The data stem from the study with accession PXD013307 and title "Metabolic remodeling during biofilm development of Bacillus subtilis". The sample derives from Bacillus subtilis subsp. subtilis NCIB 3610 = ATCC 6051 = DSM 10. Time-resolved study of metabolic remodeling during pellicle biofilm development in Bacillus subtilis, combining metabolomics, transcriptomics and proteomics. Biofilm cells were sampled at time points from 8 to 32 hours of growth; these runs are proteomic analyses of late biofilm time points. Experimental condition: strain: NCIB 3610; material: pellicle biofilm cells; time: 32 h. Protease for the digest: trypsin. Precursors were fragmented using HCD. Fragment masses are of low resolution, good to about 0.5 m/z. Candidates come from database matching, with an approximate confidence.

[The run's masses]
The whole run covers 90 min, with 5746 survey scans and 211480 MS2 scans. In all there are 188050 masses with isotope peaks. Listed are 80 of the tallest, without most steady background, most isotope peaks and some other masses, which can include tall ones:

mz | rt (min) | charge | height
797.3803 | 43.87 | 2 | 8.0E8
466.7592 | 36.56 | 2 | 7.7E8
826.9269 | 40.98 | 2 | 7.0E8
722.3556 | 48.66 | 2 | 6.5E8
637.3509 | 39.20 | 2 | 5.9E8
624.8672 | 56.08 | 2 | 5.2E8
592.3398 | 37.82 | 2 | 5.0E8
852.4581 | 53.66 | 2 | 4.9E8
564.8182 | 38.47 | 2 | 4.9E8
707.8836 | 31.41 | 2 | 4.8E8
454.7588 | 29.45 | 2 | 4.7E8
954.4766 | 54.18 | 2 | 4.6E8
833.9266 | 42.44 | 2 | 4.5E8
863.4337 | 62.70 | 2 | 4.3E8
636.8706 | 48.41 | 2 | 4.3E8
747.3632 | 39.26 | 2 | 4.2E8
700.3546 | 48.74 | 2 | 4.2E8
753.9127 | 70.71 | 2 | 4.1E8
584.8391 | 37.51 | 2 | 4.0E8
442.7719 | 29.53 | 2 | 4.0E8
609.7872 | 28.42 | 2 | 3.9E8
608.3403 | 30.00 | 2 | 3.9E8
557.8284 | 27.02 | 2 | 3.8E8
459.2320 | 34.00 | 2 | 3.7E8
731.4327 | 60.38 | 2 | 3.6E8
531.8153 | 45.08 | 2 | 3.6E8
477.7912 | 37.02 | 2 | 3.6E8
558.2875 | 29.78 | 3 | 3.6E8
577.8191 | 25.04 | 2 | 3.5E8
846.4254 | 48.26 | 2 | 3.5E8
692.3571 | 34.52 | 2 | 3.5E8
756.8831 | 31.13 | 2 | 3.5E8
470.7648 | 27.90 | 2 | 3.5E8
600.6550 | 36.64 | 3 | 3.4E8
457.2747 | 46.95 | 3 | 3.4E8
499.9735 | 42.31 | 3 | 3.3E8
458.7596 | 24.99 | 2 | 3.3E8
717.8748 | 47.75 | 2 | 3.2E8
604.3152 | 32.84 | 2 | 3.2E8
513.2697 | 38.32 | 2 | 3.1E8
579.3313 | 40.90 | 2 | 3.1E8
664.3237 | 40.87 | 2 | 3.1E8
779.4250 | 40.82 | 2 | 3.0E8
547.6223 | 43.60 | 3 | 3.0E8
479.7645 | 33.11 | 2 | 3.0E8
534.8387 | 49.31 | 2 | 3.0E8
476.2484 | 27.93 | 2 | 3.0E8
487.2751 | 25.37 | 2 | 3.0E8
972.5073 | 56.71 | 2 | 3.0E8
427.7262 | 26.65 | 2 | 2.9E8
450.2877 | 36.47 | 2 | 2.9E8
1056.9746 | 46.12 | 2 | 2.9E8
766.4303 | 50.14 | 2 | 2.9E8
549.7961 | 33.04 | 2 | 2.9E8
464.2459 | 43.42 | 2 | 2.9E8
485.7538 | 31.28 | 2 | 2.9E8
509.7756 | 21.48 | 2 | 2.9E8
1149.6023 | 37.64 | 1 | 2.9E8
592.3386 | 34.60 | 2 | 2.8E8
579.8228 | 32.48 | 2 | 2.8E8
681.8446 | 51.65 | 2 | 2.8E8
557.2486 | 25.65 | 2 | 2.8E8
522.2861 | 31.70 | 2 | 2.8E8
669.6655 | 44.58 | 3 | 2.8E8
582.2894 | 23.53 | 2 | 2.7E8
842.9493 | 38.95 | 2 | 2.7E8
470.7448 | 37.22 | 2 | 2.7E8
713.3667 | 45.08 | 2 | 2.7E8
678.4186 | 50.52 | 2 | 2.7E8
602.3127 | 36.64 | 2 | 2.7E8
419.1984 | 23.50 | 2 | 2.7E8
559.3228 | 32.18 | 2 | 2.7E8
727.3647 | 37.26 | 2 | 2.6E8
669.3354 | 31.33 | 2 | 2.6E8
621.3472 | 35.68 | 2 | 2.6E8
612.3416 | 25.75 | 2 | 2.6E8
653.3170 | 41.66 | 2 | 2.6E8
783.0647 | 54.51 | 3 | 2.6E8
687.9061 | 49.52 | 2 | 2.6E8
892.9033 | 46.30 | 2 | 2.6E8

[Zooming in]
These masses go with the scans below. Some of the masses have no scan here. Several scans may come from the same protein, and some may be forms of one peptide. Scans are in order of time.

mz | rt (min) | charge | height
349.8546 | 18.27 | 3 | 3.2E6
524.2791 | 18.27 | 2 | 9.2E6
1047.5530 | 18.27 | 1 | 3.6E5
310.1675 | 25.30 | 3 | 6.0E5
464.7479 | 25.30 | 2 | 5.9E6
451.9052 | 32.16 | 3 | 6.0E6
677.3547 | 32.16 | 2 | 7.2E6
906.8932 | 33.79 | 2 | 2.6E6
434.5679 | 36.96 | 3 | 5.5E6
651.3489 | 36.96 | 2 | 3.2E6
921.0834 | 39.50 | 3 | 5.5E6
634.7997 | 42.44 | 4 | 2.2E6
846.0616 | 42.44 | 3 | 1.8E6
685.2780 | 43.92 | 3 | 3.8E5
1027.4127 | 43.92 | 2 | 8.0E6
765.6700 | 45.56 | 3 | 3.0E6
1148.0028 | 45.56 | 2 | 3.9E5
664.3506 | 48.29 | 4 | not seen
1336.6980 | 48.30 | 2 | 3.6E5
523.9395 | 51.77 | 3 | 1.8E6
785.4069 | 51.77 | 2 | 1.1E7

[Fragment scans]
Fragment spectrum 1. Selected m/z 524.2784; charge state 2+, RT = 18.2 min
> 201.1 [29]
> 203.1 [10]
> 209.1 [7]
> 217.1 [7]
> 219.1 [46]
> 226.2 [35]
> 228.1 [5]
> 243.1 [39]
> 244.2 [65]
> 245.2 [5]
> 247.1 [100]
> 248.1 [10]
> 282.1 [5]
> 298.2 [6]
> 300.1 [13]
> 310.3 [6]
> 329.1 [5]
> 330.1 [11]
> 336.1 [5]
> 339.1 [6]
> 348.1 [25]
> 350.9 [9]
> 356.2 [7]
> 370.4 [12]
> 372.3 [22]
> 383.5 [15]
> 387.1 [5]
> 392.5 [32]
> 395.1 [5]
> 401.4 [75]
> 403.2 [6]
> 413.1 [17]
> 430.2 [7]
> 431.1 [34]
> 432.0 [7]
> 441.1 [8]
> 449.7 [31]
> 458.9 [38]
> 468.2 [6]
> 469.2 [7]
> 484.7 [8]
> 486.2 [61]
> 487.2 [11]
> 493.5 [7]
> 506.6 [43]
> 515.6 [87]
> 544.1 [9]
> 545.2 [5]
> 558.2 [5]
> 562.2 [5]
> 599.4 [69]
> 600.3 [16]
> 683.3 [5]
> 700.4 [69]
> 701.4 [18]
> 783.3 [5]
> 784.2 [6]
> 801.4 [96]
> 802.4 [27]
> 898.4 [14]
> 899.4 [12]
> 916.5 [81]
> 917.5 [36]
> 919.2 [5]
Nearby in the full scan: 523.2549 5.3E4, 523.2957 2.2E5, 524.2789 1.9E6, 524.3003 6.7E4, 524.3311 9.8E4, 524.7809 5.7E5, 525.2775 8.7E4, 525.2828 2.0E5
Fragment ions: 244.2 y2; 372.3 y3; 486.2 y4; 599.4 y5; 300.1 y5++; 700.4 y6; 350.9 y6++; 801.4 y7; 401.4 y7++; 916.5 y8; 458.9 y8++; 247.1 b2; 348.1 b3; 562.2 b5; 226.2 y2-H2O; 469.2 y4-NH3; 683.3 y6-NH3; 330.1 b3-H2O; 431.1 b4-H2O; 544.1 b5-H2O; 219.1 a2; 515.6 precursor-H2O++; 432.0 b4-H2O isotope; 487.2 y4 isotope; 600.3 y5 isotope; 701.4 y6 isotope; 802.4 y7 isotope; 917.5 y8 isotope
Candidate: MDTTINKPK (99%)

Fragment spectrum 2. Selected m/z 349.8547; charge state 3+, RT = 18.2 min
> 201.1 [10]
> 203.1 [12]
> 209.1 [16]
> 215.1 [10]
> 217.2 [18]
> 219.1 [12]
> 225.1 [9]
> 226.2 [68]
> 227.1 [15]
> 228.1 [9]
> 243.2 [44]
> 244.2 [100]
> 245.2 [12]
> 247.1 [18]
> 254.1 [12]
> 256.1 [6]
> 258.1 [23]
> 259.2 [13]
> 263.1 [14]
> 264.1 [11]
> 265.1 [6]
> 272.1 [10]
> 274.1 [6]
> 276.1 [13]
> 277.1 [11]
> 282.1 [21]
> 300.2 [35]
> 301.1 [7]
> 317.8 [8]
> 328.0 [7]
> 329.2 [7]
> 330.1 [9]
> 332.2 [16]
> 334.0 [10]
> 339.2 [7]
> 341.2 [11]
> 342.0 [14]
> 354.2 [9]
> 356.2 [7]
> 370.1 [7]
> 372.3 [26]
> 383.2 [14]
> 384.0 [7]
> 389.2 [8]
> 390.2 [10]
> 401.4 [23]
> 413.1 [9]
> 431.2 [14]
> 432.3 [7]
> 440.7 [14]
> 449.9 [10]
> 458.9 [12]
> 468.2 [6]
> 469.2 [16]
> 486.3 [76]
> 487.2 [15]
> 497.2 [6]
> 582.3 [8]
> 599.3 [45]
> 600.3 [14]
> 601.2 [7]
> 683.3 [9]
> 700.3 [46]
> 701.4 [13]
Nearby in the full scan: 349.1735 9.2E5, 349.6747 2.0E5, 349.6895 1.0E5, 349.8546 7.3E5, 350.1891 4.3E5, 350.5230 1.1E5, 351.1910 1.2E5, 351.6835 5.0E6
Same neutral mass as scan 1, at another charge and at about the same time. Recurring here: scan 1's y2, y3, y4, y5, y5++, y6, y7++ and y8++.
Fragment ions: 244.2 y2; 372.3 y3; 486.3 y4; 599.3 y5; 300.2 y5++; 700.3 y6; 401.4 y7++; 458.9 y8++; 247.1 b2; 225.1 b4++; 226.2 y2-H2O; 582.3 y5-NH3; 487.2 y4 isotope; 600.3 y5 isotope; 701.4 y6 isotope
Candidate: MDTTINKPK (99%)

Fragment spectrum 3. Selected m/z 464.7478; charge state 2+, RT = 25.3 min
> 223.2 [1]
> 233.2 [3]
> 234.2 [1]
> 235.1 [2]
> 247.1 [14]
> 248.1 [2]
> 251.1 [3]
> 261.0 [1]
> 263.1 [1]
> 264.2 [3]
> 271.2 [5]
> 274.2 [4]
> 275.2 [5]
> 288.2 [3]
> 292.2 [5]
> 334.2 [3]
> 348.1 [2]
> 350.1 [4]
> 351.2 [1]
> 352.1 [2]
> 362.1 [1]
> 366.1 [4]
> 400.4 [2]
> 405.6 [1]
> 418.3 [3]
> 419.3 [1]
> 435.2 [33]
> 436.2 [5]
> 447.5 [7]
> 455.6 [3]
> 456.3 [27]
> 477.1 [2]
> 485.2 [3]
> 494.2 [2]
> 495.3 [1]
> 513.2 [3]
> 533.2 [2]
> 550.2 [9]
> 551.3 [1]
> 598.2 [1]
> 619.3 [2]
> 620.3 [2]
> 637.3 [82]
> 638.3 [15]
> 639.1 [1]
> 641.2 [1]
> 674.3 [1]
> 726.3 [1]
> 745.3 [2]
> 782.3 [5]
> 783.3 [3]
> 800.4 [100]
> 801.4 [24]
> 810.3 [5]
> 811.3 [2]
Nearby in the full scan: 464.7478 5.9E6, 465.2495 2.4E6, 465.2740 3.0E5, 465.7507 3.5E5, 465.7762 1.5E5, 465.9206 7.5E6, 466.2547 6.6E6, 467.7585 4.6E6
Fragment ions: 288.2 y2; 435.2 y3; 550.2 y4; 637.3 y5; 800.4 y6; 292.2 b2; 494.2 b4; 271.2 y2-NH3; 418.3 y3-NH3; 619.3 y5-H2O; 782.3 y6-H2O; 274.2 b2-H2O; 275.2 b2-NH3; 264.2 a2; 419.3 y3-NH3 isotope; 436.2 y3 isotope; 495.3 b4 isotope; 551.3 y4 isotope; 638.3 y5 isotope; 801.4 y6 isotope
Candidate: KYSDFIR (99%)

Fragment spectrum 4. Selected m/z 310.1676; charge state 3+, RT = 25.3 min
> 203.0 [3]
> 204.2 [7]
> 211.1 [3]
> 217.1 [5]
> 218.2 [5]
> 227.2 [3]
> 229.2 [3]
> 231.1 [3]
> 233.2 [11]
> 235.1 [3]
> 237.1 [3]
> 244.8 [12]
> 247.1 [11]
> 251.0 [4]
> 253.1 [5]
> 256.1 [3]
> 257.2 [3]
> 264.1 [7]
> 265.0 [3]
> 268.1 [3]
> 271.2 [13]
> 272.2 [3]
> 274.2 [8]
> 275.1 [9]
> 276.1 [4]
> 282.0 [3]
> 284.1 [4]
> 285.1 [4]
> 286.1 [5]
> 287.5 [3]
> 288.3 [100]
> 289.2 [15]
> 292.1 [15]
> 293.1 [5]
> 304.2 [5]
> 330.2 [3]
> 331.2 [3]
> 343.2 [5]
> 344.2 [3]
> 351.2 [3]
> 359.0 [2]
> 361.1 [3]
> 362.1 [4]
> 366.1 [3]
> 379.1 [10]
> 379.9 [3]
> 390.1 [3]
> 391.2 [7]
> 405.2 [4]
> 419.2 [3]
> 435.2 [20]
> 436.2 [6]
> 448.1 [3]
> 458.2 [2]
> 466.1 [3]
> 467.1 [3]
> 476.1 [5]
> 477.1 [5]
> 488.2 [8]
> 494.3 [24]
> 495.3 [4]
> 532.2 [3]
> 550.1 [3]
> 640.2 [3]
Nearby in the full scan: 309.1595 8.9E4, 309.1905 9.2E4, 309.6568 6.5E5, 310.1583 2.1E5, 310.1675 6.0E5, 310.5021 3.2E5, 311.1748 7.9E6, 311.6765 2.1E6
The same neutral mass as scan 3, at another charge and at about the same time. Recurring here: that scan's b2, b4, y2 and y3.
Fragment ions: 288.3 y2; 435.2 y3; 292.1 b2; 379.1 b3; 494.3 b4; 271.2 y2-NH3; 275.1 b2-NH3; 379.9 b3 isotope; 436.2 y3 isotope; 495.3 b4 isotope
Candidate: KYSDFIR (90%)

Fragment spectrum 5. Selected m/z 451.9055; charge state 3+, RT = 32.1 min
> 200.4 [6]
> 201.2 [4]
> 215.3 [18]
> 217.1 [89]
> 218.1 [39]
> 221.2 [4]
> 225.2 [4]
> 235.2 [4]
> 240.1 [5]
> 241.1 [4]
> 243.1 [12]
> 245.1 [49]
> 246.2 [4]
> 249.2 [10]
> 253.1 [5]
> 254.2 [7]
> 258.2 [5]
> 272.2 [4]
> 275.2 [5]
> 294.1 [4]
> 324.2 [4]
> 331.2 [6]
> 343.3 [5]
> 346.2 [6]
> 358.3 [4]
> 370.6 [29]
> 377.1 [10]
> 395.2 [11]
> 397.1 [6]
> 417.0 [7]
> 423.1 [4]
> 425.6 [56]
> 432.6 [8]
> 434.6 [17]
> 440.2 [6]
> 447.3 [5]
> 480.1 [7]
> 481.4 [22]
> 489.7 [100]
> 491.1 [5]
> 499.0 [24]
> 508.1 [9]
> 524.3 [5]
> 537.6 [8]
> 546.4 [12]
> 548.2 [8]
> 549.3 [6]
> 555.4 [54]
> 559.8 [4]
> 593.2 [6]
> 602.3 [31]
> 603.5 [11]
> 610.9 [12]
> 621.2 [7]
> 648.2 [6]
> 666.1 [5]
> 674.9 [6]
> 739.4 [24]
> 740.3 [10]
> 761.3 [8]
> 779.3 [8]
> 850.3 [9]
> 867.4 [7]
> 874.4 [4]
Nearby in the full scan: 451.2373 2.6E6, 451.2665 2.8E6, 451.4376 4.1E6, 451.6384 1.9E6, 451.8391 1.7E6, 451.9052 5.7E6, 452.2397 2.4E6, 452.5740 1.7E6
Fragment ions: 331.2 y3; 602.3 y6; 739.4 y7; 867.4 y8; 434.6 y8++; 499.0 y9++; 555.4 y10++; 245.1 b2; 358.3 b3; 377.1 b6++; 546.4 y10-H2O++; 610.9 y11-H2O++; 217.1 a2; 370.6 y7++ or y10+++; 603.5 y6 isotope; 740.3 y7 isotope
Candidate: DELEQHLGTIAK (99%)

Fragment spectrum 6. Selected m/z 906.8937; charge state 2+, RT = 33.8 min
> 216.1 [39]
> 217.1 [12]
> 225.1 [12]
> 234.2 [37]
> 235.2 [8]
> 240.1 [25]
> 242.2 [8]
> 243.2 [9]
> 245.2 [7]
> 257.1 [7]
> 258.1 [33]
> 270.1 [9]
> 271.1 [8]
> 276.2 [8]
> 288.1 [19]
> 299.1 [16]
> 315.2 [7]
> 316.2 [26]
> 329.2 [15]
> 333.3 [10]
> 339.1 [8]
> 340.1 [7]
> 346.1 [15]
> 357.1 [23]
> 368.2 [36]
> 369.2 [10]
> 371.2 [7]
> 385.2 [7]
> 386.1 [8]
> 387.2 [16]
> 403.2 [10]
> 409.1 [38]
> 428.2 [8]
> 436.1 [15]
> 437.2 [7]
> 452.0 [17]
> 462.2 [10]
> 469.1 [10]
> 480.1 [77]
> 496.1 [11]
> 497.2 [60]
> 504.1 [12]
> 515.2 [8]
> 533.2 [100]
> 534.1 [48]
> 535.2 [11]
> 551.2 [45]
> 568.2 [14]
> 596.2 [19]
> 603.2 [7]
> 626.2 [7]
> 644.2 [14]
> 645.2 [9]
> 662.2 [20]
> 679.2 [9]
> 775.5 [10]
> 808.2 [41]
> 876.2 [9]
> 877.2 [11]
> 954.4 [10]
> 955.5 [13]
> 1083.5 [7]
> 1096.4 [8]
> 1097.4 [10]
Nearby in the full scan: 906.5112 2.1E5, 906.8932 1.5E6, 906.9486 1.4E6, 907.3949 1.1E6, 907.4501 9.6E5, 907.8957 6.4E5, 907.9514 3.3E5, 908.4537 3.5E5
Fragment ions: 276.2 y2; 436.1 y3; 533.2 y4; 662.2 y5; 775.5 y6; 876.2 y7; 1096.4 y9; 316.2 b2; 403.2 b3; 515.2 y4-H2O; 644.2 y5-H2O; 385.2 b3-H2O; 386.1 b3-NH3; 288.1 a2; 534.1 y4 isotope
Candidate: WESAGADGYTIEPC[+57.0215]EK (99%)

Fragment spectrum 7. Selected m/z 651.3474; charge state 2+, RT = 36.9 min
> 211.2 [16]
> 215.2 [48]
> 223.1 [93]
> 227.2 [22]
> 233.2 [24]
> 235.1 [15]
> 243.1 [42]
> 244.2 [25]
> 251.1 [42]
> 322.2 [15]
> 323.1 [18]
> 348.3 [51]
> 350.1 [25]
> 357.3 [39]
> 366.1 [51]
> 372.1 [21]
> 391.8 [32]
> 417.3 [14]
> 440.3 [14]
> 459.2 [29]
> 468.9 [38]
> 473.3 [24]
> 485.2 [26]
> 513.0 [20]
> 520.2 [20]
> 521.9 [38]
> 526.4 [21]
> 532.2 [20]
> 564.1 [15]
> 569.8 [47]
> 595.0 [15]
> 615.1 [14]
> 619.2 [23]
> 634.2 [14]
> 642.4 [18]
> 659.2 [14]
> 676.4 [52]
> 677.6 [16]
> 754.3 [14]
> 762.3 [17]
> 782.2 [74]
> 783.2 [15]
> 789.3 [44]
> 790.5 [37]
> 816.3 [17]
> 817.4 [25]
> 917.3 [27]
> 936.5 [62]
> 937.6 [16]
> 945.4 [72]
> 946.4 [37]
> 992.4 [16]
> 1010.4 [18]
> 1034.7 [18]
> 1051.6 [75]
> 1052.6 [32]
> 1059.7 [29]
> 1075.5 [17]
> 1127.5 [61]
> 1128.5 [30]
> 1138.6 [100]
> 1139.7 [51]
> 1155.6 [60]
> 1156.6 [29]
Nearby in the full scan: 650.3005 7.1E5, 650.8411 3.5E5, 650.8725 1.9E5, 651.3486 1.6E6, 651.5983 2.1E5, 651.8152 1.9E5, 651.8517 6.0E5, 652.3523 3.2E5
Fragment ions: 357.3 y3; 520.2 y4; 676.4 y5; 789.3 y6; 936.5 y7; 468.9 y7++; 1051.6 y8; 526.4 y8++; 1138.6 y9; 569.8 y9++; 251.1 b2; 366.1 b3; 513.0 b4; 782.2 b6; 391.8 b6++; 945.4 b7; 473.3 b7++; 521.9 b8++; 1155.6 b9; 223.1 a2; 485.2 a4; 642.4 precursor-H2O++; 677.6 y5 isotope; 783.2 b6 isotope; 937.6 y7 isotope; 946.4 b7 isotope; 1052.6 y8 isotope; 1139.7 y9 isotope; 1156.6 b9 isotope
Candidate: YSDFIRYPIK (99%)

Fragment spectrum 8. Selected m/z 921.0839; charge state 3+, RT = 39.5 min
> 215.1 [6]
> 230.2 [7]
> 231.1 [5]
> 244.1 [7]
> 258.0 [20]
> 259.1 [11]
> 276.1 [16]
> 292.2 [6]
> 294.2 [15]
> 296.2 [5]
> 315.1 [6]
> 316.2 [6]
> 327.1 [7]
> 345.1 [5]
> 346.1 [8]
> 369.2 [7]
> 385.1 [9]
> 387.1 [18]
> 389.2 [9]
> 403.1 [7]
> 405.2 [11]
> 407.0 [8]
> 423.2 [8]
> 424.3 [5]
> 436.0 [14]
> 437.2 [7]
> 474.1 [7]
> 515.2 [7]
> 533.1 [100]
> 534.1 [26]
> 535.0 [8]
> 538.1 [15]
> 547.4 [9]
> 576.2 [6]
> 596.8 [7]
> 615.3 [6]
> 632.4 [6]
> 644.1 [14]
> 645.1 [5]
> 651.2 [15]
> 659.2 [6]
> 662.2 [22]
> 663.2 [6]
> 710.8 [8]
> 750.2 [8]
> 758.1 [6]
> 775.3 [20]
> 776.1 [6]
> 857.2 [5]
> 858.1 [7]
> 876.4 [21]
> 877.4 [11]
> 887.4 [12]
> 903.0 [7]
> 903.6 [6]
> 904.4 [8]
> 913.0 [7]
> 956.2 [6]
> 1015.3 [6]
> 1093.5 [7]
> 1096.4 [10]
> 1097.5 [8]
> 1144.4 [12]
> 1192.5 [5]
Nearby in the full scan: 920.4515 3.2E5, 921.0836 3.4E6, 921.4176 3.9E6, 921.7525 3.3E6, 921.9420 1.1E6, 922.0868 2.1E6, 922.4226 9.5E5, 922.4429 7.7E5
Against scan 6, the neutral mass is about 948.46 Da heavier. Recurring here: scan 6's y2, y3, y4, y5, y6, y7 and y9.
Fragment ions: 276.1 y2; 436.0 y3; 533.1 y4; 662.2 y5; 775.3 y6; 876.4 y7; 1096.4 y9; 294.2 b6++; 258.0 y2-H2O; 515.2 y4-H2O; 534.1 y4 isotope; 663.2 y5 isotope; 776.1 y6 isotope; 877.4 y7 isotope; 1097.5 y9 isotope
Candidate: ALGSEEAYKWESAGADGYTIEPC[+57.0215]EK (90%)

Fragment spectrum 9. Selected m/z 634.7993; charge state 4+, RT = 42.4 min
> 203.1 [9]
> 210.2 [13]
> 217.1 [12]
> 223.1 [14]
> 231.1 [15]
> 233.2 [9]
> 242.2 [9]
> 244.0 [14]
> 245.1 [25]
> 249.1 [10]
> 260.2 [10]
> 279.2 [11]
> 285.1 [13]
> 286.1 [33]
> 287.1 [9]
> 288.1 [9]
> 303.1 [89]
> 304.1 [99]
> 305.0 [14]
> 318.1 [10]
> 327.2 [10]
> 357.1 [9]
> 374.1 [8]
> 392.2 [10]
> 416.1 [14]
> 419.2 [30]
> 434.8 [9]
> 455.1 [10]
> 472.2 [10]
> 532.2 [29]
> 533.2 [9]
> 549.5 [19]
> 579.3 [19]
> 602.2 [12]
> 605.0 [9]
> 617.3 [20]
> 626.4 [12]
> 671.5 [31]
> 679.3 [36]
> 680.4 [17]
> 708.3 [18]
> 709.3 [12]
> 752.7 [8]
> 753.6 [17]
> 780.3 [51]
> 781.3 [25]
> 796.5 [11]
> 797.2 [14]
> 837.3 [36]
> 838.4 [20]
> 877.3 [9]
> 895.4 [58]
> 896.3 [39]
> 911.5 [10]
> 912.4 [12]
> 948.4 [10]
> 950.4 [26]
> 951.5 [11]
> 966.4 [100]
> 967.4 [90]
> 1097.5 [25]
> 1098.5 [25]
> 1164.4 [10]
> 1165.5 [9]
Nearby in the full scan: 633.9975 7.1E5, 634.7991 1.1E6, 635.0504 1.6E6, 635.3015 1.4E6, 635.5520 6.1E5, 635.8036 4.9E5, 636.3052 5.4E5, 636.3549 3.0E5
Fragment ions: 260.2 y2; 416.1 y3; 579.3 y4; 708.3 y5; 837.3 y6; 419.2 y6++; 950.4 y7; 1097.5 y8; 671.5 y10++; 752.7 y11++; 796.5 y12++; 911.5 y14++; 838.4 y6 isotope; 951.5 y7 isotope
Candidate: IKENTEDDSYDEFLEEYRLK (99%)

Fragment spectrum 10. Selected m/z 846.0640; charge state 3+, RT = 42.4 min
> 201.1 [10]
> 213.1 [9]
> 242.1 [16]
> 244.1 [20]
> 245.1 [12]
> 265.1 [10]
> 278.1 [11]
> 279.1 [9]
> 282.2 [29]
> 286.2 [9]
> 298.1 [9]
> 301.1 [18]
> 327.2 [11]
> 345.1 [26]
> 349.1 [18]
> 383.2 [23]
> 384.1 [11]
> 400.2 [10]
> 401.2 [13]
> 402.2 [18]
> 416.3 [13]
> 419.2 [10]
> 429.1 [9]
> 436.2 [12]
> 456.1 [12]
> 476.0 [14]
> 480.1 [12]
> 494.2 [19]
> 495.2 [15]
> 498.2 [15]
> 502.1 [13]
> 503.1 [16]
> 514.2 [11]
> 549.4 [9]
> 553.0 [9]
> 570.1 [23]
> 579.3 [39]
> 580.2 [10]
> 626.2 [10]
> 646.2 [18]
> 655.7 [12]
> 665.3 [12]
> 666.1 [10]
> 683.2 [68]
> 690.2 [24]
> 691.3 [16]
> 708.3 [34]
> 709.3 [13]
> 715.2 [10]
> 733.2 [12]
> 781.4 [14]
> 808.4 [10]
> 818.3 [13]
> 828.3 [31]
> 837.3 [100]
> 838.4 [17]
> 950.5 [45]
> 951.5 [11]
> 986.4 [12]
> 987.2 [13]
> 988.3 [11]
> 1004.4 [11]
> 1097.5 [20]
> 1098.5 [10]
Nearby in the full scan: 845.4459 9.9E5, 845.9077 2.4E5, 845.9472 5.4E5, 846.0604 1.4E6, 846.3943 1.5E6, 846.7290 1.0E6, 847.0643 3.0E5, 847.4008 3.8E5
The same neutral mass as scan 9, in a different charge state and at about the same time. Shared peaks include scan 9's y3, y4, y5, y6, y6++, y7 and y8.
Fragment ions: 416.3 y3; 579.3 y4; 708.3 y5; 837.3 y6; 419.2 y6++; 950.5 y7; 1097.5 y8; 549.4 y8++; 242.1 b2; 655.7 b11++; 1004.4 a9; 580.2 y4 isotope; 709.3 y5 isotope; 838.4 y6 isotope; 951.5 y7 isotope; 1098.5 y8 isotope
Candidate: IKENTEDDSYDEFLEEYRLK (90%)

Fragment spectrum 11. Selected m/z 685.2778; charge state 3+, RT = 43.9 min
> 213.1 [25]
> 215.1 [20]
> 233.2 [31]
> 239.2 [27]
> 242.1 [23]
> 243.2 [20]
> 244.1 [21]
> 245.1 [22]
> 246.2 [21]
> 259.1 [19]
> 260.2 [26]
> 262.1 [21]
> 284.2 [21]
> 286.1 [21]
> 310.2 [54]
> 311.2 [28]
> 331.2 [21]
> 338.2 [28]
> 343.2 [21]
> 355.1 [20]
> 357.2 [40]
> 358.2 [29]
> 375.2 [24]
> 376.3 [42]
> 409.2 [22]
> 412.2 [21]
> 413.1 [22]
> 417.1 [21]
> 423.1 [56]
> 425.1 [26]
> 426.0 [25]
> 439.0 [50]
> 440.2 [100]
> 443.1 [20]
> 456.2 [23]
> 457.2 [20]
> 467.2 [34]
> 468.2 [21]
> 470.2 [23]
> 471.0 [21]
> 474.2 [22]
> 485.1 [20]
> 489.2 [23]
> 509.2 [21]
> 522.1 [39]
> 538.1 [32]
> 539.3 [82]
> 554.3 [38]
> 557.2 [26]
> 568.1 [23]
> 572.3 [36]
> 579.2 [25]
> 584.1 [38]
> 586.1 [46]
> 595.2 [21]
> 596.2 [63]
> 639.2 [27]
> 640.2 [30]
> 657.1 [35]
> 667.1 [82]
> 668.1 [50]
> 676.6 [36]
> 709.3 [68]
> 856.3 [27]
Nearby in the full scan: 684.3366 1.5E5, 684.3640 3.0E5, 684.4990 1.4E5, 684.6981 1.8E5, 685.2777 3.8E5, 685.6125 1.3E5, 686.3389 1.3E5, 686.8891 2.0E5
Fragment ions: 338.2 y2; 467.2 y3; 596.2 y4; 709.3 y5; 856.3 y6; 244.1 b2; 474.2 b4; 579.2 y4-NH3
Candidate: ENTEDDSYDEFLEEYR (90%)

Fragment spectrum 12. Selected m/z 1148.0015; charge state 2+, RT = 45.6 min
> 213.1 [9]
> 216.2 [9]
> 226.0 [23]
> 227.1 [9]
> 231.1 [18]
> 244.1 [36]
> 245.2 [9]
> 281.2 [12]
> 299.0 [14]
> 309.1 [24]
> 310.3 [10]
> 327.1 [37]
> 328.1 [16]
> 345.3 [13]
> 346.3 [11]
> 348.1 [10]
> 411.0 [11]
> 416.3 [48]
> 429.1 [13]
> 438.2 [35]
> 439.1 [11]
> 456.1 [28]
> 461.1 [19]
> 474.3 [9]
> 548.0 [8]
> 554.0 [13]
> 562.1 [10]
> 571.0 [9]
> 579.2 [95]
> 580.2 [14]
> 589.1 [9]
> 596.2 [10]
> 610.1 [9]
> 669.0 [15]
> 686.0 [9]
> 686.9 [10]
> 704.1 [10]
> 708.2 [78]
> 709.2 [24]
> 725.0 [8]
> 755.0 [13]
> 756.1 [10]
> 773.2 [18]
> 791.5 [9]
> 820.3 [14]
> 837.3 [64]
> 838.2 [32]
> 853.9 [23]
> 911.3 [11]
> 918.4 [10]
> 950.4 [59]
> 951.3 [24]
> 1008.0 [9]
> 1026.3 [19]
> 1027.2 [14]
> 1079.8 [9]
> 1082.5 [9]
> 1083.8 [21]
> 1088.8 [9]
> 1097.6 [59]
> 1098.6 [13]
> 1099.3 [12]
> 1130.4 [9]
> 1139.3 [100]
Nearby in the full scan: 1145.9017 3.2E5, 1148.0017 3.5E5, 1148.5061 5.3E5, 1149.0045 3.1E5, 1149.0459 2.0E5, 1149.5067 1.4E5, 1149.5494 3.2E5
Relative to scan 11, the neutral mass is about 241.18 Da heavier. Shared peaks include that scan's b2. Shifted by that mass: that scan's y2 to 579.2 (y4 here), y3 to 708.2 (y5 here), y4 to 837.3 (y6 here), y5 to 950.4 (y7 here), y6 to 1097.6 (y8 here).
Fragment ions: 416.3 y3; 579.2 y4; 708.2 y5; 837.3 y6; 950.4 y7; 1097.6 y8; 853.9 y13++; 911.3 y14++; 1026.3 y16++; 244.1 b2; 589.1 b5; 704.1 b6; 820.3 y6-NH3; 226.0 b2-H2O; 327.1 b3-H2O; 456.1 b4-H2O; 571.0 b5-H2O; 686.0 b6-H2O; 773.2 b7-H2O; 1139.3 precursor-H2O++; 580.2 y4 isotope; 709.2 y5 isotope; 838.2 y6 isotope; 951.3 y7 isotope; 1098.6 y8 isotope
Candidate: ENTEDDSYDEFLEEYRLK (99%)

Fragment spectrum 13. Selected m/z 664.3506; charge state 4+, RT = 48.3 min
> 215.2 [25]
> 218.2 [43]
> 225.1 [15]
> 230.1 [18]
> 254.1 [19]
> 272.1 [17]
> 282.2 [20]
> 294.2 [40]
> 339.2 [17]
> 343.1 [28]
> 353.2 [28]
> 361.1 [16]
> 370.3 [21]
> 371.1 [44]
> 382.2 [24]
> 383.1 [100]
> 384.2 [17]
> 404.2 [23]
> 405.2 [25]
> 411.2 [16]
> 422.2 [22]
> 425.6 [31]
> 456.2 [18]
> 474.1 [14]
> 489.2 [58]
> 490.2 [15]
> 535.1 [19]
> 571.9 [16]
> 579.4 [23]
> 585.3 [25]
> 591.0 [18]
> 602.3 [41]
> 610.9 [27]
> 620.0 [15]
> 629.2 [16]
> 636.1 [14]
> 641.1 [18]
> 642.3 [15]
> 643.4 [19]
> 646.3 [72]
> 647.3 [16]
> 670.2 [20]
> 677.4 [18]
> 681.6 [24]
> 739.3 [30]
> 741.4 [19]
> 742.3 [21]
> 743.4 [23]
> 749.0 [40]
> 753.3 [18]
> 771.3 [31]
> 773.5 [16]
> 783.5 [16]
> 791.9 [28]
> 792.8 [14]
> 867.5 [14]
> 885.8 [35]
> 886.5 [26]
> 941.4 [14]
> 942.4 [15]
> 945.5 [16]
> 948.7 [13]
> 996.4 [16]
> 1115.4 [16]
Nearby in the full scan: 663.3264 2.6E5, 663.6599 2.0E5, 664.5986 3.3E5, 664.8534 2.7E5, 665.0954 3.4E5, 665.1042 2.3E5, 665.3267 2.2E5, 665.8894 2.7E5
Fragment ions: 218.2 y2; 489.2 y5; 602.3 y6; 739.3 y7; 370.3 y7++; 867.5 y8; 996.4 y9; 677.4 y12++; 741.4 y13++; 791.9 y14++; 885.8 y16++; 942.4 y17++; 771.3 b8; 941.4 b10; 773.5 b15++; 411.2 b4-H2O; 753.3 b8-H2O; 215.2 b2 or b4++; 490.2 y5 isotope
Candidate: TLTISDT[-18.0106]GIGMTKDELEQHLGTIAK (25%); else TLT[-18.0106]ISDTGIGMTKDELEQHLGTIAK (20%); else TLTIS[-18.0106]DTGIGMTKDELEQHLGTIAK (20%); else TLTISD[-18.0106]TGIGMTKDELEQHLGTIAK (15%)
Same sequence; the site is what is uncertain.

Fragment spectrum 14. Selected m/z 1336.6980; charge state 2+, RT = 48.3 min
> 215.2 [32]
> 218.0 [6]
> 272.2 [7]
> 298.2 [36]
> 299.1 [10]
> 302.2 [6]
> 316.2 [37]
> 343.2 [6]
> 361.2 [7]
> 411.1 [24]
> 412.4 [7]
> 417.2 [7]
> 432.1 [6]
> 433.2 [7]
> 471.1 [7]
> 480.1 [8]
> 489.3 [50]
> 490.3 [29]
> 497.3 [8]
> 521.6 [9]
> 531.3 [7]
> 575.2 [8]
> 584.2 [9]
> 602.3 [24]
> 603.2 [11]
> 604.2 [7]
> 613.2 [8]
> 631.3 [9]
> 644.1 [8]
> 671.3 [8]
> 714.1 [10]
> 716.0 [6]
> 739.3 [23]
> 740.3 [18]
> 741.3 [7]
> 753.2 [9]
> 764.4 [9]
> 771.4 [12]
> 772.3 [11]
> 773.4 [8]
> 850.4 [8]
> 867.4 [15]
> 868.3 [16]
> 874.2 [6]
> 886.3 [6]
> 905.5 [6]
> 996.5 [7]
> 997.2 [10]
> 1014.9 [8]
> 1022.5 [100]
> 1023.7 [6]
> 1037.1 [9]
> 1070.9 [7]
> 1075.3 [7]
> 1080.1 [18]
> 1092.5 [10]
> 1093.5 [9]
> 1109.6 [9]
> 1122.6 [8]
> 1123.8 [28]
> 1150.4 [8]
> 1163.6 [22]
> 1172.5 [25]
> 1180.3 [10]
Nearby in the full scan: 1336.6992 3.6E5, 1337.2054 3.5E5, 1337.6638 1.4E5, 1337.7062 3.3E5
Against scan 5, the neutral mass is about 1318.69 Da heavier. The peaks in common include scan 5's y6, y7 and y8.
Fragment ions: 218.0 y2; 489.3 y5; 602.3 y6; 739.3 y7; 867.4 y8; 996.5 y9; 1109.6 y10; 1122.6 y21++; 215.2 b2; 316.2 b3; 631.3 b6; 850.4 y8-NH3; 298.2 b3-H2O; 411.1 b4-H2O; 771.4 b8-H2O; 1092.5 y10-NH3 or b20++; 603.2 y6 isotope
Candidate: TLTISDTGIGMTKDELEQHLGTIAK (99%)

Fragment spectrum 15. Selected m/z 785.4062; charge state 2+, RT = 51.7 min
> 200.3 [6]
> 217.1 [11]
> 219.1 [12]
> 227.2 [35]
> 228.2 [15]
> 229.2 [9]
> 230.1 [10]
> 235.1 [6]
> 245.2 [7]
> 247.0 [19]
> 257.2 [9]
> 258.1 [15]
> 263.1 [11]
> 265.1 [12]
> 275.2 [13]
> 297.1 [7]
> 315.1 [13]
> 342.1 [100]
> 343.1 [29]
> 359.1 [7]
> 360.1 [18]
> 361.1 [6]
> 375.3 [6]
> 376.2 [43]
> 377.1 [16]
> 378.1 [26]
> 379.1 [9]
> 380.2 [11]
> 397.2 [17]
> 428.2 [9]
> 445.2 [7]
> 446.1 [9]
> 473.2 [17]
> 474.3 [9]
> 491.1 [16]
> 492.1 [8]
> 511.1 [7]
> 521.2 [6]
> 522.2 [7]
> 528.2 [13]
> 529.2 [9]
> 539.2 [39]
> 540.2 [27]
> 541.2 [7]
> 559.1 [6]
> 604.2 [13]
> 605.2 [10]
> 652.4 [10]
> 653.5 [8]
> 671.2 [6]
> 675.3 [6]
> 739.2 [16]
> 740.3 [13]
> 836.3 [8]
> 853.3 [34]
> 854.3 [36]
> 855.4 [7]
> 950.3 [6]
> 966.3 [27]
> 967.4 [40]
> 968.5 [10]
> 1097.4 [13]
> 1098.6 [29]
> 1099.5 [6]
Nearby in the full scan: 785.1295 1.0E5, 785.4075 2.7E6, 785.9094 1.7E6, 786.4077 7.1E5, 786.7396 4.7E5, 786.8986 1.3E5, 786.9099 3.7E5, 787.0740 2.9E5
Fragment ions: 275.2 y2; 376.2 y3; 539.2 y4; 652.4 y5; 739.2 y6; 853.3 y7; 966.3 y8; 1097.4 y9; 227.2 b2; 342.1 b3; 473.2 b4; 604.2 b5; 257.2 y2-H2O; 258.1 y2-NH3; 359.1 y3-NH3; 521.2 y4-H2O; 522.2 y4-NH3; 836.3 y7-NH3; 445.2 a4
Candidate: LLDMMINSIYTQK (99%)

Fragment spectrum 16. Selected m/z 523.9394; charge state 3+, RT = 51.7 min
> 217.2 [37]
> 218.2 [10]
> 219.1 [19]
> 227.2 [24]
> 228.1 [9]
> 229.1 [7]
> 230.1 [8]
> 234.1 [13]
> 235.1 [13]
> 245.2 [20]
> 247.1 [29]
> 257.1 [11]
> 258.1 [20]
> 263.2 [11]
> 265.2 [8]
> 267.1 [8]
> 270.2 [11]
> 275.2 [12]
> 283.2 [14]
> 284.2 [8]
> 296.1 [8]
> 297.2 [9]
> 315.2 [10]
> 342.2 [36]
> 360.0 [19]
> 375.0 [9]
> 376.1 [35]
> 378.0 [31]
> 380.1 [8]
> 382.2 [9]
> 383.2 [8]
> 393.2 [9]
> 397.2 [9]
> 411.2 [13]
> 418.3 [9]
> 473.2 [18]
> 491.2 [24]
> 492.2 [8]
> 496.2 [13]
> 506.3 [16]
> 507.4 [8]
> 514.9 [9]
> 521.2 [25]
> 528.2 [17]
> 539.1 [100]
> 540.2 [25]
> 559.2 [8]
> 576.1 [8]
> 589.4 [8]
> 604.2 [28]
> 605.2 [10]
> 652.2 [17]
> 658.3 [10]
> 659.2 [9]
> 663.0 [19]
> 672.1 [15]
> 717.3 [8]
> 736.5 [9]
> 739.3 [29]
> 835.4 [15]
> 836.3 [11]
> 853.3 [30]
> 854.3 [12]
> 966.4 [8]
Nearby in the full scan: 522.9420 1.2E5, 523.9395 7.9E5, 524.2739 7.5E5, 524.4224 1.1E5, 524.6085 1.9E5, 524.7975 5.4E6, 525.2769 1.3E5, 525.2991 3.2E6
The same neutral mass as scan 15, at another charge and at about the same time. The peaks in common include that scan's b5, y2, y3, y4, y5, y6, y7 and y8.
Fragment ions: 275.2 y2; 376.1 y3; 539.1 y4; 652.2 y5; 739.3 y6; 853.3 y7; 966.4 y8; 227.2 b2; 342.2 b3; 473.2 b4; 604.2 b5; 717.3 b6; 257.1 y2-H2O; 258.1 y2-NH3; 521.2 y4-H2O; 540.2 y4 isotope; 605.2 b5 isotope; 854.3 y7 isotope
Candidate: LLDMMINSIYTQK (99%)

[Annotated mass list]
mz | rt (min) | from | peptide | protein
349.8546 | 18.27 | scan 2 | MDTTINKPK | htpG
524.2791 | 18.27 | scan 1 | MDTTINKPK | htpG
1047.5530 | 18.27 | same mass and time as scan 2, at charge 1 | MDTTINKPK | htpG
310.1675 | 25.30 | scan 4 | KYSDFIR | htpG
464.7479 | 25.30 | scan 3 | KYSDFIR | htpG
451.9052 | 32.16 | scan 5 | DELEQHLGTIAK | htpG
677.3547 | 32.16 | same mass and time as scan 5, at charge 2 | DELEQHLGTIAK | htpG
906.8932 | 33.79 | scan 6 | WESAGADGYTIEPC[+57.0215]EK | htpG
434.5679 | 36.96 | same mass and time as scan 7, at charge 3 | YSDFIRYPIK | htpG
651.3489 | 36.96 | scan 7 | YSDFIRYPIK | htpG
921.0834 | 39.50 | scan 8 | ALGSEEAYKWESAGADGYTIEPC[+57.0215]EK | htpG
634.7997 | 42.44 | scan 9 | IKENTEDDSYDEFLEEYRLK | htpG
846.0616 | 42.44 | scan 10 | IKENTEDDSYDEFLEEYRLK | htpG
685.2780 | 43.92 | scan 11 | ENTEDDSYDEFLEEYR | htpG
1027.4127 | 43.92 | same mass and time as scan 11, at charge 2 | ENTEDDSYDEFLEEYR | htpG
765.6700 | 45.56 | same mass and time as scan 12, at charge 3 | ENTEDDSYDEFLEEYRLK | htpG
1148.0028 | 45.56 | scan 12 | ENTEDDSYDEFLEEYRLK | htpG
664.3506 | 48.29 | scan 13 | TLTISDT[-18.0106]GIGMTKDELEQHLGTIAK (only a guess) | htpG, if the peptide is right
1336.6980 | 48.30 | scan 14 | TLTISDTGIGMTKDELEQHLGTIAK | htpG
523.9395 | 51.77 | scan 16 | LLDMMINSIYTQK | htpG
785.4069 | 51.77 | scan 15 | LLDMMINSIYTQK | htpG

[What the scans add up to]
- Scans 1, 2, 3, 4, 5, 6, 7, 8, 9, 10, 11, 12, 14, 15 and 16: 11 peptides of Chaperone protein HtpG (htpG, P46208). These scans cover residues 13-25, 72-96, 138-162, 173-192 and 197-216 of its 626 residues. Scan 13 may belong here too.